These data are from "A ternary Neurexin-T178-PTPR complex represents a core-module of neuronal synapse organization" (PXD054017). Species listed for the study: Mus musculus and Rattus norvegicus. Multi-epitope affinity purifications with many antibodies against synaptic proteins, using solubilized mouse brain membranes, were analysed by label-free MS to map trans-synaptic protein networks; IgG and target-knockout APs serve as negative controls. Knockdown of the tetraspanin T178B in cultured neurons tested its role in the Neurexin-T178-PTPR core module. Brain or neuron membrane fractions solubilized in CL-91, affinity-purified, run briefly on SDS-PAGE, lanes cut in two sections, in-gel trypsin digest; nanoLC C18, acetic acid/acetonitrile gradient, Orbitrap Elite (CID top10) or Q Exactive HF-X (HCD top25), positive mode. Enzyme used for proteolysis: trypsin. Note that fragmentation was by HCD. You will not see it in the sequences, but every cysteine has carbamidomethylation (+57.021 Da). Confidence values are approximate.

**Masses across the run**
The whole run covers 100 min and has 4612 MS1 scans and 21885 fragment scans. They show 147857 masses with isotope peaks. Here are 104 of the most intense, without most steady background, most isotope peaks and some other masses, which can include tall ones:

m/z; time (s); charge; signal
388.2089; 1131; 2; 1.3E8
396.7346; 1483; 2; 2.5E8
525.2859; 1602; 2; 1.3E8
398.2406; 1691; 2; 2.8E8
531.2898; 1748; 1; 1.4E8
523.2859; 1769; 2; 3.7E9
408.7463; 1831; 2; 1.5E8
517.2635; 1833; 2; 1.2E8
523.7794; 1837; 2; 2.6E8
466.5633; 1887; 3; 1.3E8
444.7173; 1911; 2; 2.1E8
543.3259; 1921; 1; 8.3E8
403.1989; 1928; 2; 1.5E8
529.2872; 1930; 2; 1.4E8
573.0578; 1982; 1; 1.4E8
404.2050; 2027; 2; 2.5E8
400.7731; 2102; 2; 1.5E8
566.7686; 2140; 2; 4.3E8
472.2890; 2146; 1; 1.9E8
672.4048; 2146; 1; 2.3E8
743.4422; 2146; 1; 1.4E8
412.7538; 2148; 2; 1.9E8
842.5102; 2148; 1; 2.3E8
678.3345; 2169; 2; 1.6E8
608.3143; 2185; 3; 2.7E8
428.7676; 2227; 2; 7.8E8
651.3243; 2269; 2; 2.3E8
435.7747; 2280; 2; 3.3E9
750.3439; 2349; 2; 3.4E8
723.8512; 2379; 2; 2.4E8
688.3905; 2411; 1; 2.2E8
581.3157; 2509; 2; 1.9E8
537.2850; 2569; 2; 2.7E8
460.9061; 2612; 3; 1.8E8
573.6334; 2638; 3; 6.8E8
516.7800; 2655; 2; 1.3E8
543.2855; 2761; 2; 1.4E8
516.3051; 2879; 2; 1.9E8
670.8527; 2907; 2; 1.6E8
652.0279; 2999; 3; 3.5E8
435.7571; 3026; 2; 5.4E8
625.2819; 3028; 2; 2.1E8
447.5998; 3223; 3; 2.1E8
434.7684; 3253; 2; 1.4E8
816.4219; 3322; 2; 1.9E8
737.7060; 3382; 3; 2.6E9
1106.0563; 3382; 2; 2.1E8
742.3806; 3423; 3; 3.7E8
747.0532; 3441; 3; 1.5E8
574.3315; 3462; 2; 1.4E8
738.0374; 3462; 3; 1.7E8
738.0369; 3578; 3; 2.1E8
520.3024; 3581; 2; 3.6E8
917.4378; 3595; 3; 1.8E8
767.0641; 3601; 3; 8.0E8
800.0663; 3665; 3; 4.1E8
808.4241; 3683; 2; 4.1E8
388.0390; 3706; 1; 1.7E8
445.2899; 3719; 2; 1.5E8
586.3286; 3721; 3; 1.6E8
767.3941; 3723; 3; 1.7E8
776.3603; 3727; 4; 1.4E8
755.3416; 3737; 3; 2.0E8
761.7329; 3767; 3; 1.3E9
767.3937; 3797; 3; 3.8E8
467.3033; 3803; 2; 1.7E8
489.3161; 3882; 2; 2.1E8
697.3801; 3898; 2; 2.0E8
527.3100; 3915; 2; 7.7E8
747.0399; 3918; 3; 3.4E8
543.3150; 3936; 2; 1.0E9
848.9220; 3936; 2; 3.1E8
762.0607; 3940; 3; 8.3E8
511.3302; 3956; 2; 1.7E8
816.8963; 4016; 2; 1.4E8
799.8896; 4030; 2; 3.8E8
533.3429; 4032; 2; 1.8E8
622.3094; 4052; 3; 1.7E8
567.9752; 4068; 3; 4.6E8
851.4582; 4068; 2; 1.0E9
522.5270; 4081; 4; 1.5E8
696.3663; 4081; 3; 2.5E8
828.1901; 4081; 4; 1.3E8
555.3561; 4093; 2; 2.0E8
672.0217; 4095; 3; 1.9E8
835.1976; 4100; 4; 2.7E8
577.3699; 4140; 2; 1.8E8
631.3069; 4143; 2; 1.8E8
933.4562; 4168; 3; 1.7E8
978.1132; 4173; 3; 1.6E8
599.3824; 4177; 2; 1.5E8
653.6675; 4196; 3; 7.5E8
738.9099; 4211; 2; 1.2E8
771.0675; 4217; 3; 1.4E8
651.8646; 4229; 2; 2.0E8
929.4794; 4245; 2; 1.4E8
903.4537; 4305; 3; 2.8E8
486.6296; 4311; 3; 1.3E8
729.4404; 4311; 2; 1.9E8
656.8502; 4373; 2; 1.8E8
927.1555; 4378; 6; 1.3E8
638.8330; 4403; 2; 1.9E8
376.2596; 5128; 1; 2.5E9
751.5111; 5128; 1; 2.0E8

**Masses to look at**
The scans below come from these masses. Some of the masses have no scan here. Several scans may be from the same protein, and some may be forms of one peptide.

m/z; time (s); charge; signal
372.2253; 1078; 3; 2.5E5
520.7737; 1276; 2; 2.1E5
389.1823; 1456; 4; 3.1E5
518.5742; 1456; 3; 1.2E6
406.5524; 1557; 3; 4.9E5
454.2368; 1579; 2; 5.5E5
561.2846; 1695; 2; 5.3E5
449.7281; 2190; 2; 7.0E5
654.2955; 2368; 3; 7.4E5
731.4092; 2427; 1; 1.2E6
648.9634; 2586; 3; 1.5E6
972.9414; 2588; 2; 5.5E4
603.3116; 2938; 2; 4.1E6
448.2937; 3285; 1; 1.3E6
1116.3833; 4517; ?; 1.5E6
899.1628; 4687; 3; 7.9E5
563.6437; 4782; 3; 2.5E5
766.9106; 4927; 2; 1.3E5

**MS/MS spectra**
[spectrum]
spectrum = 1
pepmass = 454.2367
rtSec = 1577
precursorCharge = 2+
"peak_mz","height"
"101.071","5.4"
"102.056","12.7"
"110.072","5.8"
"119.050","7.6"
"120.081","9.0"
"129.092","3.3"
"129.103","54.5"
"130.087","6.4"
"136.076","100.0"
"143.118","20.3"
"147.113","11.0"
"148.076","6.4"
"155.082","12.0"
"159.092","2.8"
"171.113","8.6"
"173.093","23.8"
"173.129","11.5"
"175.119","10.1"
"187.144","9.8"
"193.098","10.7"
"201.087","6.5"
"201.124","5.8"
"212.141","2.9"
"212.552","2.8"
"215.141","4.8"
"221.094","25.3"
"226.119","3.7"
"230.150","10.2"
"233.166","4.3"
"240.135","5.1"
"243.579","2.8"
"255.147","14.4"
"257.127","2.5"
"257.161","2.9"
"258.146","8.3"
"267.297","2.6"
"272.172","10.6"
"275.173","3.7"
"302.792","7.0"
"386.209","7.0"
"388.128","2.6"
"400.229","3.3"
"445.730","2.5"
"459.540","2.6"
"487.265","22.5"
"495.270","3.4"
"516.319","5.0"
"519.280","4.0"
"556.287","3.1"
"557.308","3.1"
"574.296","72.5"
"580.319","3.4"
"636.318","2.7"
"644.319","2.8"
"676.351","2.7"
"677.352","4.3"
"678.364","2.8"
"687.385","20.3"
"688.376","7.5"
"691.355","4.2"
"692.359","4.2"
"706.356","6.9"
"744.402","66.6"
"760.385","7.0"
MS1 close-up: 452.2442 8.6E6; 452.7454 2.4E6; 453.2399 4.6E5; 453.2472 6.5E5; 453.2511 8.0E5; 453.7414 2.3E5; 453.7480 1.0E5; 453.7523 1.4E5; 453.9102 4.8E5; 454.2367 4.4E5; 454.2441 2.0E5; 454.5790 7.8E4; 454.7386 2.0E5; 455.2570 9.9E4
Top candidate: YGLSSQPR
Conf.: 99%
Other possibilities: nothing close
Peak identities: 101.071 = immonium Q | 136.076 = immonium Y | 143.118 = internal-GL-28 | 171.113 = internal-GL | 173.129 = internal-LS-28 | 175.119 = y1 | 193.098 = a2 | 201.124 = internal-LS | 221.094 = b2 | 226.119 = internal-QP | 240.135 = internal-GLS-18 | 255.147 = y2-17 | 258.146 = internal-GLS | 272.172 = y2 | 400.229 = y3 | 445.730 = precursor-17^2 | 487.265 = y4 | 556.287 = y5-18 | 574.296 = y5 | 687.385 = y6 | 744.402 = y7

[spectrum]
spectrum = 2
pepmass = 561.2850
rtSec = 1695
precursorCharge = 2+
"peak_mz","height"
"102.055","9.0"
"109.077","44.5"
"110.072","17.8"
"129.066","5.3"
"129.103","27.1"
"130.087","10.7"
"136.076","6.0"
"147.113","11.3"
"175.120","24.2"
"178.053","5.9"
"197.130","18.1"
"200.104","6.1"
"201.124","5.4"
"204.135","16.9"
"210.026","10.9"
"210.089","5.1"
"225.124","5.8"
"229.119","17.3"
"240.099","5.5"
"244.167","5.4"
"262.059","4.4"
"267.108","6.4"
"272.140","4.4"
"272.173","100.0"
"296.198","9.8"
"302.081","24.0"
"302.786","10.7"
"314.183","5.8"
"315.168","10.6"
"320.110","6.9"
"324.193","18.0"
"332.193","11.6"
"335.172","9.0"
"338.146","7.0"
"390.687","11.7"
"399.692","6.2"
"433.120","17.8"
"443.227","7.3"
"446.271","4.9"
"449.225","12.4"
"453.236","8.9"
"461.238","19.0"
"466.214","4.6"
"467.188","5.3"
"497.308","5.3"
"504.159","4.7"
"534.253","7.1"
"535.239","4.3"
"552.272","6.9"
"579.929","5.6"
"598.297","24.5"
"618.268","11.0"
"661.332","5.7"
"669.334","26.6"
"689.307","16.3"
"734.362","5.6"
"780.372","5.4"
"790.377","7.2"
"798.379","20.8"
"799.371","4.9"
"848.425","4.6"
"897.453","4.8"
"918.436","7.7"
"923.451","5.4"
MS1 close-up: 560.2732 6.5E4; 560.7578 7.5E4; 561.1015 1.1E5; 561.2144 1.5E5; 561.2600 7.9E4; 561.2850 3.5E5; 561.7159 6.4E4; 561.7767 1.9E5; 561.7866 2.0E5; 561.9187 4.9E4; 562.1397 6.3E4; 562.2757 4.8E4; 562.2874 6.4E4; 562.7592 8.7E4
Top candidate: [Gln->pyro-Glu]-QLVEAHEQGK
Conf.: 99%
Other possibilities: nothing close
Peak identities: 102.055 = immonium E | 110.072 = immonium H | 129.103 = y1-18 | 130.087 = y1-17 | 147.113 = y1 | 197.130 = a2 | 201.124 = internal-VE-28 | 204.135 = y2 | 225.124 = b2 | 229.119 = internal-VE | 267.108 = internal-HE | 296.198 = a3 | 314.183 = y3-18 | 315.168 = y3-17 | 324.193 = b3 | 332.193 = y3 | 335.172 = y6^2 | 338.146 = internal-EAH | 390.687 = y7-18^2 | 399.692 = y7^2 | 443.227 = y4-18 | 449.225 = y8^2 | 453.236 = b4 | 461.238 = y4 | 467.188 = internal-EAHE | 598.297 = y5 | 661.332 = b6 | 669.334 = y6 | 780.372 = y7-18 | 790.377 = b7 | 798.379 = y7 | 897.453 = y8 | 918.436 = b8

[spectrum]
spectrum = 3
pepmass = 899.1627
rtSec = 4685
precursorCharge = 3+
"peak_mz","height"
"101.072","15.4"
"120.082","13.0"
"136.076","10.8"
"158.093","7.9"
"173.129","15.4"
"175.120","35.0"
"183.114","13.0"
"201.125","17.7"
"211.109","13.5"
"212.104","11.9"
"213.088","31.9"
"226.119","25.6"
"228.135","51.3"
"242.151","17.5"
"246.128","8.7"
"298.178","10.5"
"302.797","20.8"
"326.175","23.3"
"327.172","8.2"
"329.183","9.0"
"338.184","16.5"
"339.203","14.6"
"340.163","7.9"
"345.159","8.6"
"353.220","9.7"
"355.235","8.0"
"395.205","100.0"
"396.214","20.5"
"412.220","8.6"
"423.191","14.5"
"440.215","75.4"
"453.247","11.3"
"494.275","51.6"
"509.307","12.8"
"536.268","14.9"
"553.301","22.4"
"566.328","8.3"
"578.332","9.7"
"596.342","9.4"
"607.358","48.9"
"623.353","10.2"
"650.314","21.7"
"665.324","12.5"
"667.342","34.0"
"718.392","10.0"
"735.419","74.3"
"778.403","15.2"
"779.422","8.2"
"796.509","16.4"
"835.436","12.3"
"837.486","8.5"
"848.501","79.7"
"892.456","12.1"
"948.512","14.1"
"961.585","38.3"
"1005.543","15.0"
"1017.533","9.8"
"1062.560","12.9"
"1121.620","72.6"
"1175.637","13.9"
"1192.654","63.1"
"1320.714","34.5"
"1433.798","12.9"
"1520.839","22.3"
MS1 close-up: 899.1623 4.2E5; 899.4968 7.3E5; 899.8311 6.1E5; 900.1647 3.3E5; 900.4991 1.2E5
Top candidate: INPDINPQLGISLQACLLQIVGYR
Conf.: 99%
Other possibilities: nothing close
Peak identities: 101.072 = immonium Q | 136.076 = immonium Y | 158.093 = y1-17 | 173.129 = internal-IS-28 | 175.120 = y1 | 183.114 = internal-IS-18 | 201.125 = internal-IS | 211.109 = b2-17 | 212.104 = internal-NP | 213.088 = internal-PD | 226.119 = internal-PQ | 228.135 = b2 | 242.151 = internal-QL | 326.175 = internal-PDI | 329.183 = internal-SLQ | 338.184 = y2 | 339.203 = internal-PQL | 340.163 = internal-NPQ | 345.159 = internal-ACL | 355.235 = internal-LLQ | 395.205 = y3 | 412.220 = a4 | 423.191 = b4-17 | 440.215 = b4 | 453.247 = internal-INPQ | 494.275 = y4 | 509.307 = internal-PQLGI | 536.268 = b5-17 | 553.301 = b5 | 596.342 = internal-PQLGIS | 607.358 = y5 | 650.314 = b6-17 | 665.324 = internal-PDINPQ | 667.342 = b6 | 718.392 = y6-17 | 735.419 = y6 | 848.501 = y7 | 892.456 = b8 | 961.585 = y8 | 1005.543 = b9 | 1062.560 = b10 | 1121.620 = y9 | 1175.637 = b11 | 1192.654 = y10 | 1320.714 = y11 | 1433.798 = y12 | 1520.839 = y13

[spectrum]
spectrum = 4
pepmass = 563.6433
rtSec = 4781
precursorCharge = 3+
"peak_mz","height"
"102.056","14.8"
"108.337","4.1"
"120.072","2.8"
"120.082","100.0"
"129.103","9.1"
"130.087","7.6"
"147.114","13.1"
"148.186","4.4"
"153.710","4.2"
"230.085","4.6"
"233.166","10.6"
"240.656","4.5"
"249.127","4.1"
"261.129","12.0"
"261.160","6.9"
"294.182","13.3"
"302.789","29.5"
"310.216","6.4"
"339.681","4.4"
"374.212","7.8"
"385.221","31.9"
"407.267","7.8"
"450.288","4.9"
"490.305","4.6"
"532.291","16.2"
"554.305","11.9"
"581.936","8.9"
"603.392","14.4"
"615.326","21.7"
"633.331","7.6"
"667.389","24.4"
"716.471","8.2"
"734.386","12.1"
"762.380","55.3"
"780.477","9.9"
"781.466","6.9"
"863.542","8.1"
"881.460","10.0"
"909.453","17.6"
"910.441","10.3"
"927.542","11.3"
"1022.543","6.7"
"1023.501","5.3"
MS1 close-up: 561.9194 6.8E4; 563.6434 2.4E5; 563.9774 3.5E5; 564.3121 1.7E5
Top candidate: RLDFTEFLLM[Oxidation]IFK
Conf.: 85%
Other possibilities: RLDFTEFILM[Oxidation]IFK (confidence 10%)
Peak identities for the leading candidate: 102.056 = immonium E | 120.082 = immonium F | 129.103 = y1-18 | 130.087 = y1-17 | 147.114 = y1 | 233.166 = internal-FL-28 | 249.127 = internal-FT | 261.129 = internal-LM[Oxidation] | 261.160 = internal-FL | 294.182 = y2 | 374.212 = internal-LLM[Oxidation] | 385.221 = b3 | 407.267 = y3 | 490.305 = y4-64 | 532.291 = b4 | 554.305 = y4 | 603.392 = y5-64 | 615.326 = b5-18 | 667.389 = y5 | 716.471 = y6-64 | 734.386 = a6 | 762.380 = b6 | 780.477 = y6 | 863.542 = y7-64 | 881.460 = a7 | 909.453 = b7 | 927.542 = y7 | 1022.543 = b8

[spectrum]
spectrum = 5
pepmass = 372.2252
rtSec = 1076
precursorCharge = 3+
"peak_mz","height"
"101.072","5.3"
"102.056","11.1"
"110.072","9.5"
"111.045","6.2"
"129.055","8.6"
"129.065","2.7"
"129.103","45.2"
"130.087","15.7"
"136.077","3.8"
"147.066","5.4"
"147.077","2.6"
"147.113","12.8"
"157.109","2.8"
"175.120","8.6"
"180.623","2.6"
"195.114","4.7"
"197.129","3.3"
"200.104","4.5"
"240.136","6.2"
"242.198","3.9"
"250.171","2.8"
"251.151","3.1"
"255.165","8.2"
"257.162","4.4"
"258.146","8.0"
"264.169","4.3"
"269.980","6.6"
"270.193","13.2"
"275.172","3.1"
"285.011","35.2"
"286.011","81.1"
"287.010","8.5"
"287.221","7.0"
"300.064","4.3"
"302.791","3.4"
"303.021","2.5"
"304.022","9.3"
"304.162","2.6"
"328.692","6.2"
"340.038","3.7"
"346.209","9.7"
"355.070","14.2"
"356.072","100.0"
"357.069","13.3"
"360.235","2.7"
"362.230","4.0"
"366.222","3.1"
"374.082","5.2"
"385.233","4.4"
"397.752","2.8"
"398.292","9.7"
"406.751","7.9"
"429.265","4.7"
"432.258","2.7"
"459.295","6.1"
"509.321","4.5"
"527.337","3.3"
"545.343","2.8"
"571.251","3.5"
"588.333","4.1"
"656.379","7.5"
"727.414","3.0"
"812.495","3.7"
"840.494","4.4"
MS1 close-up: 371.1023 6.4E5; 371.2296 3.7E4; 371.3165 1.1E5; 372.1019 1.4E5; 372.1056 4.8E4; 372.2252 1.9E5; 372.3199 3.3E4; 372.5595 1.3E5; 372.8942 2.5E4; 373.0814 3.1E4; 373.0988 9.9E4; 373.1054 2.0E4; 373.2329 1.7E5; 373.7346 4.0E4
Top candidate: RLKEELAQK
Conf.: 99%
Other possibilities: nothing close
Peak identities: 101.072 = immonium Q | 102.056 = immonium E | 129.103 = y1-18 | 130.087 = y1-17 | 147.113 = y1 | 242.198 = a2 | 255.165 = b4-18^2 | 257.162 = y2-18 | 258.146 = y2-17 | 264.169 = b4^2 | 270.193 = b2 | 275.172 = y2 | 328.692 = b5^2 | 346.209 = y3 | 366.222 = precursor-18^3 | 385.233 = b6^2 | 398.292 = b3 | 459.295 = y4 | 509.321 = b4-18 | 527.337 = b4 | 588.333 = y5 | 656.379 = b5 | 840.494 = b7

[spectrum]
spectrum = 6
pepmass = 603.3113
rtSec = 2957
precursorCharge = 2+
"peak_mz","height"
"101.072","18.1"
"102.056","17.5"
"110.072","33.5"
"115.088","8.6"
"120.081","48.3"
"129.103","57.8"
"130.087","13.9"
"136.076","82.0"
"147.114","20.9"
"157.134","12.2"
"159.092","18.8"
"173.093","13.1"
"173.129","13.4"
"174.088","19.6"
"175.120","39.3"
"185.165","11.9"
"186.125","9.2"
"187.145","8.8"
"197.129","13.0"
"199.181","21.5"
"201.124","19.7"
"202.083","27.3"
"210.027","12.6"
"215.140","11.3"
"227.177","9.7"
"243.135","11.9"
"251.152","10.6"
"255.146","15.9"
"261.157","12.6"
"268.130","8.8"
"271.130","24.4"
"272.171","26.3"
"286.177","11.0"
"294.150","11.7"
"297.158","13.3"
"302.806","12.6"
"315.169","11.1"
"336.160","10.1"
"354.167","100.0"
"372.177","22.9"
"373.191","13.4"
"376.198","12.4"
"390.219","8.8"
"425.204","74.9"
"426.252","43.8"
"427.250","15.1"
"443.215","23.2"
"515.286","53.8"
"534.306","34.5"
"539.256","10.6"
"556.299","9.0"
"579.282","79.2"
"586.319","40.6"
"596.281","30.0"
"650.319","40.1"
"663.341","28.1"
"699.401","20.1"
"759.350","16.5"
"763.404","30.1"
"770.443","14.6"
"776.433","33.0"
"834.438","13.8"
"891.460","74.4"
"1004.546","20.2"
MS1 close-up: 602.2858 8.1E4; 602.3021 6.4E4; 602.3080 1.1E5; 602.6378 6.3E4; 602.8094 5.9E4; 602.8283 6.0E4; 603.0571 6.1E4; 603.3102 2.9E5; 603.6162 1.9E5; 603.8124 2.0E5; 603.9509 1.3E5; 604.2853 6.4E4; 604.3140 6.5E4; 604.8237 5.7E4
Top candidate: NSIDLEYVPR
Conf.: 90%
Other possibilities: nothing close
Peak identities: 102.056 = immonium E | 136.076 = immonium Y | 174.088 = a2 | 175.120 = y1 | 202.083 = b2 | 255.146 = y2-17 | 272.171 = y2 | 297.158 = b3-18 | 315.169 = b3 | 534.306 = y4 | 776.433 = y6 | 891.460 = y7 | 1004.546 = y8

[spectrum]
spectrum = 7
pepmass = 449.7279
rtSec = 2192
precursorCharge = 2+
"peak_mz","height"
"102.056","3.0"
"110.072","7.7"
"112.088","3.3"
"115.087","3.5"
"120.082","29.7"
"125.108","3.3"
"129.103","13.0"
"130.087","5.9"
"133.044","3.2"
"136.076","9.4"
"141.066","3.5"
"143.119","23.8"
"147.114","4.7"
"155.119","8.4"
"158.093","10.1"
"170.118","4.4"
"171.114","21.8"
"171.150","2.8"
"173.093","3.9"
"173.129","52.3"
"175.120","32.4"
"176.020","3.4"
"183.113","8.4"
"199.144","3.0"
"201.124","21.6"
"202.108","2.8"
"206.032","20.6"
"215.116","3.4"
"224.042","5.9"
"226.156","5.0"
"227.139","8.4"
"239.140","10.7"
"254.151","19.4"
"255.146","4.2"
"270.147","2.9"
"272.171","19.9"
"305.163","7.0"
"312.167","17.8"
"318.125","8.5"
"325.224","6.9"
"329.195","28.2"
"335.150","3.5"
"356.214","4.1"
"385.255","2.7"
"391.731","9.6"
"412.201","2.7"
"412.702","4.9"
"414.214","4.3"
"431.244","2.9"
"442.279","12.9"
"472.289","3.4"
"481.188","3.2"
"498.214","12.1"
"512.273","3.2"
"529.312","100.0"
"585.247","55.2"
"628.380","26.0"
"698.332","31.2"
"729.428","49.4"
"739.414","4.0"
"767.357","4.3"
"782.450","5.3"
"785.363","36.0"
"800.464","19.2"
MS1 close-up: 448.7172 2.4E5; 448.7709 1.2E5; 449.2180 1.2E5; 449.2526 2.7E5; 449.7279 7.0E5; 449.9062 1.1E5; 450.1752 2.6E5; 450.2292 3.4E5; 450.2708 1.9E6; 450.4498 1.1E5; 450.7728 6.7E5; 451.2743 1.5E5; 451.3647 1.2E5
Top candidate: LSISYCR
Conf.: 99%
Other possibilities: nothing close
Peak identities: 112.088 = immonium R-17 | 133.044 = immonium C(cam) | 136.076 = immonium Y | 158.093 = y1-17 | 173.129 = a2 | 175.120 = y1 | 183.113 = b2-18 | 201.124 = b2 | 318.125 = y2-17 | 335.150 = y2 | 481.188 = y3-17 | 498.214 = y3 | 585.247 = y4 | 698.332 = y5 | 767.357 = y6-18 | 785.363 = y6

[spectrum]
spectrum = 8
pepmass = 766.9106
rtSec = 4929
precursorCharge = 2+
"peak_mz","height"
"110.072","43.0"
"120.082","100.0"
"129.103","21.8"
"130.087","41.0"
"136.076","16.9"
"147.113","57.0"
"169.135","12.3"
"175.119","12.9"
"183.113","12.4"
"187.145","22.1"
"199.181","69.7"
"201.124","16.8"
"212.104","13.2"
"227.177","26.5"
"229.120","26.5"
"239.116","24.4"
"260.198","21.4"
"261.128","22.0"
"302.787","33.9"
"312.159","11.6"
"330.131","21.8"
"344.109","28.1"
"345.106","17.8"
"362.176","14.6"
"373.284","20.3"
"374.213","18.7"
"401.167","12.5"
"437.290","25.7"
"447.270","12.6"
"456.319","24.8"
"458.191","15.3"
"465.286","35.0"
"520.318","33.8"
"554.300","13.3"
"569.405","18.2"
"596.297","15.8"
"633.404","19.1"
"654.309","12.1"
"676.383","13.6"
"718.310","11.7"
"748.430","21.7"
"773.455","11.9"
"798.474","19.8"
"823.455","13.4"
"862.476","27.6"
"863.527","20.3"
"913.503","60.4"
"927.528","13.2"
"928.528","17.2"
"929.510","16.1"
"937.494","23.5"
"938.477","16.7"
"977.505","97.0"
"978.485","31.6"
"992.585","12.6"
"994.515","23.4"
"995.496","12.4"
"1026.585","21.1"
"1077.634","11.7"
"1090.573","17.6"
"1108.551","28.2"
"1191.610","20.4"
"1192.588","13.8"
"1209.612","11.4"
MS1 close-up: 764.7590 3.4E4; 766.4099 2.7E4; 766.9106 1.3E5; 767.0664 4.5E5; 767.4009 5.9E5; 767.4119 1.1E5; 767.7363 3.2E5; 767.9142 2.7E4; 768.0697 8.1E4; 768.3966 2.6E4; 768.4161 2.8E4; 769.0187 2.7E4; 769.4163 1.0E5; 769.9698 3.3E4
Against scan 4, this peptide measures about 156.10 Da lighter. Recurring here: scan 4's y1, y4 and y7. Moved by the same mass: that scan's b3 to 229.120 (b2 here).
Top candidate: LDFTEFLLM[Oxidation]IFK
Conf.: 80%
Other possibilities: LDFTEFILM[Oxidation]IFK (confidence 10%)
Peak identities for the leading candidate: 120.082 = immonium F | 129.103 = y1-18 | 130.087 = y1-17 | 147.113 = y1 | 201.124 = a2 | 229.120 = b2 | 554.300 = y4 | 927.528 = y7 | 992.585 = y8-64 | 1108.551 = b9-18
Likely co-fragmented peptide: IITHPNFNGNTLDNDIM[Oxidation]LIK, 3+, precursor 767.07. Ions: 227.177 = b2 | 260.198 = y2 | 520.318 = y4 | 633.404 = y5 | 748.430 = y6 | 862.476 = y7 | 937.494 = b8 | 994.515 = b9

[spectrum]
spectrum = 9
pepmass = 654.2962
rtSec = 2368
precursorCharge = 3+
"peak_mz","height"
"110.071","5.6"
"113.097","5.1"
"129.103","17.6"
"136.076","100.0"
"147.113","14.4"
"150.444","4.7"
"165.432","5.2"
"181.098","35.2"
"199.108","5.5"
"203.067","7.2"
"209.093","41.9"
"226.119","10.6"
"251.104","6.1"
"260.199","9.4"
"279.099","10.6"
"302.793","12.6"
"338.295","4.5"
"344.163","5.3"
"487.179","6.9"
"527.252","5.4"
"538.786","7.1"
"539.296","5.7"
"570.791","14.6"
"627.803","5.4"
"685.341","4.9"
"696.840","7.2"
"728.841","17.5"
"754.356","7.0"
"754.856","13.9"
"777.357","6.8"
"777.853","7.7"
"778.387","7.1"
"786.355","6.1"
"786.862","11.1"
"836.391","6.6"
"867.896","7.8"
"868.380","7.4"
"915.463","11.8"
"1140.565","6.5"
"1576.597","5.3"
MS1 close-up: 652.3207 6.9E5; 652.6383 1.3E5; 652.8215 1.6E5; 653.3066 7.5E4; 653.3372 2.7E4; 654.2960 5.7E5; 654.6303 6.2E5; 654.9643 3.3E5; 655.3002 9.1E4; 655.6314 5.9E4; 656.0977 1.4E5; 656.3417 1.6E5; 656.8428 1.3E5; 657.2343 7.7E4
Top candidate: EPYDSDNPQHEEM[Oxidation]LLK
Conf.: 99%
Other possibilities: nothing close
Peak identities: 110.071 = immonium H | 129.103 = y1-18 | 136.076 = immonium Y | 147.113 = y1 | 199.108 = a2 | 203.067 = internal-DS | 209.093 = b2-18 | 226.119 = internal-PQ | 251.104 = internal-YD-28 | 260.199 = y2 | 279.099 = internal-YD | 487.179 = b4-18 | 570.791 = y9^2 | 627.803 = y10^2 | 696.840 = y12-64^2 | 728.841 = y12^2 | 754.356 = y13-64^2 | 777.357 = y13-18^2 | 777.853 = y13-17^2 | 778.387 = y6 | 786.355 = y13^2 | 786.862 = y13^2 13C | 867.896 = y14^2 | 915.463 = y7 | 1140.565 = y9

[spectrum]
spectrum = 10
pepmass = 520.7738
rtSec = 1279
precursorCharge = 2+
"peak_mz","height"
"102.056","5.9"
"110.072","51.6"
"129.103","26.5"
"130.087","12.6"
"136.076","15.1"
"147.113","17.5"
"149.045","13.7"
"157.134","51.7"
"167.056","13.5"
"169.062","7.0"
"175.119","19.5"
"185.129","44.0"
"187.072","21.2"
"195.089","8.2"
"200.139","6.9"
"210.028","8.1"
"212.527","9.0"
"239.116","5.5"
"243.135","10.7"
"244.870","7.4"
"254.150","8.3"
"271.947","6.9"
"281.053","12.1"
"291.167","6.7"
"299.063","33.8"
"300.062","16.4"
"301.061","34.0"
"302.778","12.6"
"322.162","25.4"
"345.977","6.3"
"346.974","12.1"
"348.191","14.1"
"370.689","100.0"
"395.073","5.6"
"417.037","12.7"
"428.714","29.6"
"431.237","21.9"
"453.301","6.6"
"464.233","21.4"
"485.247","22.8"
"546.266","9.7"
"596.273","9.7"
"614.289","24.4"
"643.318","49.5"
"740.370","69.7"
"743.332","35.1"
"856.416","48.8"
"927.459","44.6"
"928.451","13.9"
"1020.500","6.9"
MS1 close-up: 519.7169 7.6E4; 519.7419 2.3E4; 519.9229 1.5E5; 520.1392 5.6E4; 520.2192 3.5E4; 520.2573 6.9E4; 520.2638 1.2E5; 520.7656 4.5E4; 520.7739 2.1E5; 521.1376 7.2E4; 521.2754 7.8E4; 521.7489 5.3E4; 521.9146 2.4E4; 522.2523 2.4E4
Top candidate: IALEEHGSGK
Conf.: 99%
Other possibilities: nothing close
Peak identities: 102.056 = immonium E | 110.072 = immonium H | 129.103 = y1-18 | 130.087 = y1-17 | 147.113 = y1 | 157.134 = a2 | 185.129 = b2 | 195.089 = internal-HG | 243.135 = internal-LE | 291.167 = y3 | 348.191 = y4 | 428.714 = y8^2 | 464.233 = y9^2 | 485.247 = y5 | 596.273 = y6-18 | 614.289 = y6 | 743.332 = y7 | 856.416 = y8 | 927.459 = y9

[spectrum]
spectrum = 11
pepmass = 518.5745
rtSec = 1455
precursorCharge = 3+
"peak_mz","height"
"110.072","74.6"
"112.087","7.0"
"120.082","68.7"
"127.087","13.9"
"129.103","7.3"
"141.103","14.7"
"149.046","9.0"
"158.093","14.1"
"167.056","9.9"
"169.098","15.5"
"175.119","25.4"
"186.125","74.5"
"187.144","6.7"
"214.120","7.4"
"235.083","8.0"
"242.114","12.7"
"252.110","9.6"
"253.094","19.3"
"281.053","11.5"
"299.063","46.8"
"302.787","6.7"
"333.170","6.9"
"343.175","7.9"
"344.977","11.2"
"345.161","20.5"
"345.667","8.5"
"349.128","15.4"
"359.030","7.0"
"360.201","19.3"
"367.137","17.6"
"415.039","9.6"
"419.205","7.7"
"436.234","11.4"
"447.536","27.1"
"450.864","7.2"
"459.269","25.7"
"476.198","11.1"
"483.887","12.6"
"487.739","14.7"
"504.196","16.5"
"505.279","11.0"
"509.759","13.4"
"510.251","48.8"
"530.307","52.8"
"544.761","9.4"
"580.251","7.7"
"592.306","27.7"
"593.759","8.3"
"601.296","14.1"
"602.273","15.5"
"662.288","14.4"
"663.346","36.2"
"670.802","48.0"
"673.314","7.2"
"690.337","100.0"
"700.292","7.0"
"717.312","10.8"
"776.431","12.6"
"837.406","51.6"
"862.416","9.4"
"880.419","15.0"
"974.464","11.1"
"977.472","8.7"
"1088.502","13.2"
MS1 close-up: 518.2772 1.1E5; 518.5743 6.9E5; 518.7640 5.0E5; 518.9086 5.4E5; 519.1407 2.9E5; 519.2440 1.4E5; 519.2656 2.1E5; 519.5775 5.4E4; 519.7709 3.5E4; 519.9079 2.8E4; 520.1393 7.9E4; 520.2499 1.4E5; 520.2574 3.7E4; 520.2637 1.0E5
Top candidate: NVHDNHFCAVNAR
Conf.: 99%
Other possibilities: nothing close
Peak identities: 110.072 = immonium H | 112.087 = immonium R-17 | 120.082 = immonium F | 158.093 = y1-17 | 175.119 = y1 | 186.125 = a2 | 214.120 = b2 | 252.110 = internal-NH | 253.094 = internal-HD | 333.170 = b3-18 | 343.175 = y3-17 | 345.667 = y6^2 | 360.201 = y3 | 367.137 = internal-HDN | 419.205 = y7^2 | 447.536 = y11^3 | 459.269 = y4 | 487.739 = y8^2 | 504.196 = b8-17^2 | 530.307 = y5 | 544.761 = y9^2 | 580.251 = b5 | 593.759 = y10-17^2 | 602.273 = y10^2 | 662.288 = y11-17^2 | 670.802 = y11^2 | 673.314 = y6-17 | 690.337 = y6 | 700.292 = b6-17 | 717.312 = b6 | 837.406 = y7 | 974.464 = y8 | 1088.502 = y9

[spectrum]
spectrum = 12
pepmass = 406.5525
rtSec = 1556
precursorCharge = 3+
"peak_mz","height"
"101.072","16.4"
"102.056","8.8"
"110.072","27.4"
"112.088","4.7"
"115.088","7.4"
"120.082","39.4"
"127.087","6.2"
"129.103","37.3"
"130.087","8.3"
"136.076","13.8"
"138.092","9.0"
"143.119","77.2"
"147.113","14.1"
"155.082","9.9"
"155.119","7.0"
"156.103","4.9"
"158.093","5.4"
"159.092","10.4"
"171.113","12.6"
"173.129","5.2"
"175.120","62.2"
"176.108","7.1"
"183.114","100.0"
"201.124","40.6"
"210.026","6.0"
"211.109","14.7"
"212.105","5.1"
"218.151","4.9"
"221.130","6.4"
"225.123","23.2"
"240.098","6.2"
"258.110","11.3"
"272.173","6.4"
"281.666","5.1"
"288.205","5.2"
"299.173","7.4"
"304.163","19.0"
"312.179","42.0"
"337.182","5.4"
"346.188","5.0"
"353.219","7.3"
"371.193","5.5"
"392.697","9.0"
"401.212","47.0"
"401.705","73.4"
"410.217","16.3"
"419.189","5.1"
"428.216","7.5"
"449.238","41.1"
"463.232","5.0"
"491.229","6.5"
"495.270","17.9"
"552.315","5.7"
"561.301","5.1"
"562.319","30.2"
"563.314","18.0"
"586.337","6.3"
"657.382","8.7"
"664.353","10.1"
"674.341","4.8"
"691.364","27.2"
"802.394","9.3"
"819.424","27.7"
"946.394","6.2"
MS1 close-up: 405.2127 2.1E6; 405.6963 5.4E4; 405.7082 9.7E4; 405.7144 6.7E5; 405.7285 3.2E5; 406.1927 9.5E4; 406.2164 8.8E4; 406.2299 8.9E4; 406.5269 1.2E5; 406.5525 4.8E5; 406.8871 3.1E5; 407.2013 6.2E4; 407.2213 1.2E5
Top candidate: EVGIQEIHHR
Conf.: 99%
Other possibilities: nothing close
Peak identities: 101.072 = immonium Q | 102.056 = a1 | 110.072 = immonium H | 112.088 = immonium R-17 | 143.119 = internal-GI-28 | 158.093 = y1-17 | 171.113 = internal-GI | 175.120 = y1 | 201.124 = a2 | 211.109 = b2-18 | 225.123 = y3^2 | 240.098 = internal-QE-18 | 258.110 = internal-QE | 281.666 = y4^2 | 299.173 = internal-GIQ | 312.179 = y2 | 337.182 = y5-18^2 | 346.188 = y5^2 | 371.193 = internal-IQE | 401.212 = y6-18^2 | 401.705 = y6-17^2 | 410.217 = y6^2 | 428.216 = internal-GIQE | 449.238 = y3 | 495.270 = y8^2 | 562.319 = y4 | 674.341 = y5-17 | 691.364 = y5 | 802.394 = y6-17 | 819.424 = y6

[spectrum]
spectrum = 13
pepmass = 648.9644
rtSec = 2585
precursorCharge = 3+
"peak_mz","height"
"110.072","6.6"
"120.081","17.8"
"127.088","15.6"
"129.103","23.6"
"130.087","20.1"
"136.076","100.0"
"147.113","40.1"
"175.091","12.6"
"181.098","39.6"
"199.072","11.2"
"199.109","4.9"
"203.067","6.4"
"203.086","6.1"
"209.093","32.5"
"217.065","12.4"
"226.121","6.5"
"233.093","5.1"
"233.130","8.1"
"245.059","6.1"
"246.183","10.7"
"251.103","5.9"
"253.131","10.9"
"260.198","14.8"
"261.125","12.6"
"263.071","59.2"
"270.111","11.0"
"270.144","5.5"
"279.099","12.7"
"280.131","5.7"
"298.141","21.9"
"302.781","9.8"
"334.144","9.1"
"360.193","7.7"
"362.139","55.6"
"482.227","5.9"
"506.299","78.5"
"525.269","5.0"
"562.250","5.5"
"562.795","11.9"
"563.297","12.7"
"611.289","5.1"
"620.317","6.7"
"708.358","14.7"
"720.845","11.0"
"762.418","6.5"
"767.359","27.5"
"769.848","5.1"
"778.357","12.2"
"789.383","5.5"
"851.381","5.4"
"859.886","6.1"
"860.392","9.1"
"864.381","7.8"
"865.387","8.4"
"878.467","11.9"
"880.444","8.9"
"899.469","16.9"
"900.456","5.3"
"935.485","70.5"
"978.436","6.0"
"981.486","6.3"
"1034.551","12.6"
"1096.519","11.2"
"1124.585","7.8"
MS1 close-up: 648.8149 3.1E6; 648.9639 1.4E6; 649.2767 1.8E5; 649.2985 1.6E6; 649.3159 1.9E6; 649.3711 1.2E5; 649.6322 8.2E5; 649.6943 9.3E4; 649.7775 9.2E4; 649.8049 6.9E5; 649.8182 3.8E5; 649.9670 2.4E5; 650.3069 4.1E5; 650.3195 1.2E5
Compared with scan 9, this peptide measures about 16.00 Da lighter. Shared peaks include that scan's y1 and y2. Moved by the same mass, divided by the ion's charge: scan 9's y7 to 899.469, y9 to 1124.585, y9^2 to 562.795, y12^2 to 720.845, y13^2 to 778.357.
Top candidate: EPYDSDNPQHEEMLLK
Conf.: 99%
Other possibilities: nothing close
Peak identities: 110.072 = immonium H | 129.103 = y1-18 | 130.087 = y1-17 | 136.076 = immonium Y | 147.113 = y1 | 199.109 = a2 | 209.093 = b2-18 | 260.198 = y2 | 562.795 = y9^2 | 563.297 = y9^2 13C | 720.845 = y12^2 | 762.418 = y6 | 769.848 = y13-17^2 | 778.357 = y13^2 | 851.381 = y14-17^2 | 859.886 = y14^2 | 860.392 = y14^2 13C | 899.469 = y7 | 1124.585 = y9
Likely co-fragmented peptide: M[Oxidation]DVGGLSDPYVK, 2+, precursor 648.81. Ions: 246.183 = y2 | 263.071 = b2 | 362.139 = b3 | 506.299 = y4 | 708.358 = y6 | 878.467 = y8 | 935.485 = y9 | 1034.551 = y10

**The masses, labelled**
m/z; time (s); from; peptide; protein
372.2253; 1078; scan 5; RLKEELAQK; Coro2b
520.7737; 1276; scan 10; IALEEHGSGK; Elp3
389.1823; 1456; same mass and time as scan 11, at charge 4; NVHDNHFCAVNAR; Coro2b
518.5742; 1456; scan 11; NVHDNHFCAVNAR; Coro2b
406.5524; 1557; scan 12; EVGIQEIHHR; Elp3
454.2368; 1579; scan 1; YGLSSQPR; Elp3
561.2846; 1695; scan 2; [Gln->pyro-Glu]-QLVEAHEQGK; Elp3
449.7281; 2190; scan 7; LSISYCR; Mrpl58
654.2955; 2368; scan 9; EPYDSDNPQHEEM[Oxidation]LLK; Elmod1
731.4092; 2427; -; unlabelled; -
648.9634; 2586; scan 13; EPYDSDNPQHEEMLLK; Elmod1
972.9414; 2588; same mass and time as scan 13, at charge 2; EPYDSDNPQHEEMLLK; Elmod1
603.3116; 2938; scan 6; NSIDLEYVPR; Lingo2
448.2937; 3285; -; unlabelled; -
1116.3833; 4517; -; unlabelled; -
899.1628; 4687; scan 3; INPDINPQLGISLQACLLQIVGYR; Elmod1
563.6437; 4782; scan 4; RLDFTEFLLM[Oxidation]IFK; FLG2 of Homo sapiens, a contaminant
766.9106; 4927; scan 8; LDFTEFLLM[Oxidation]IFK (I or L uncertain); FLG2 of Homo sapiens, a contaminant

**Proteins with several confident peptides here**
- Scans 1, 2, 10 and 12: 4 peptides of Elongator complex protein 3 (Elp3, D4ACM1, Rattus norvegicus). These scans cover residues 25-34, 56-63, 412-421 and 515-524 of its 554 residues.
- Scans 3, 9 and 13: 2 peptides of ELMO domain-containing protein 1 (Elmod1, Q3V1U8, Mus musculus). These scans cover residues 90-113 and 125-140 of its 326 residues.
- Scans 4 and 8: 2 peptides of Filaggrin-2 (FLG2, Q5D862, Homo sapiens), a common contaminant. These scans cover residues 68-80 of its 2391 residues.
- Scans 5 and 11: 2 peptides of Coronin-2B (Coro2b, Q8BH44, Mus musculus). These scans cover residues 39-51 and 451-459 of its 480 residues.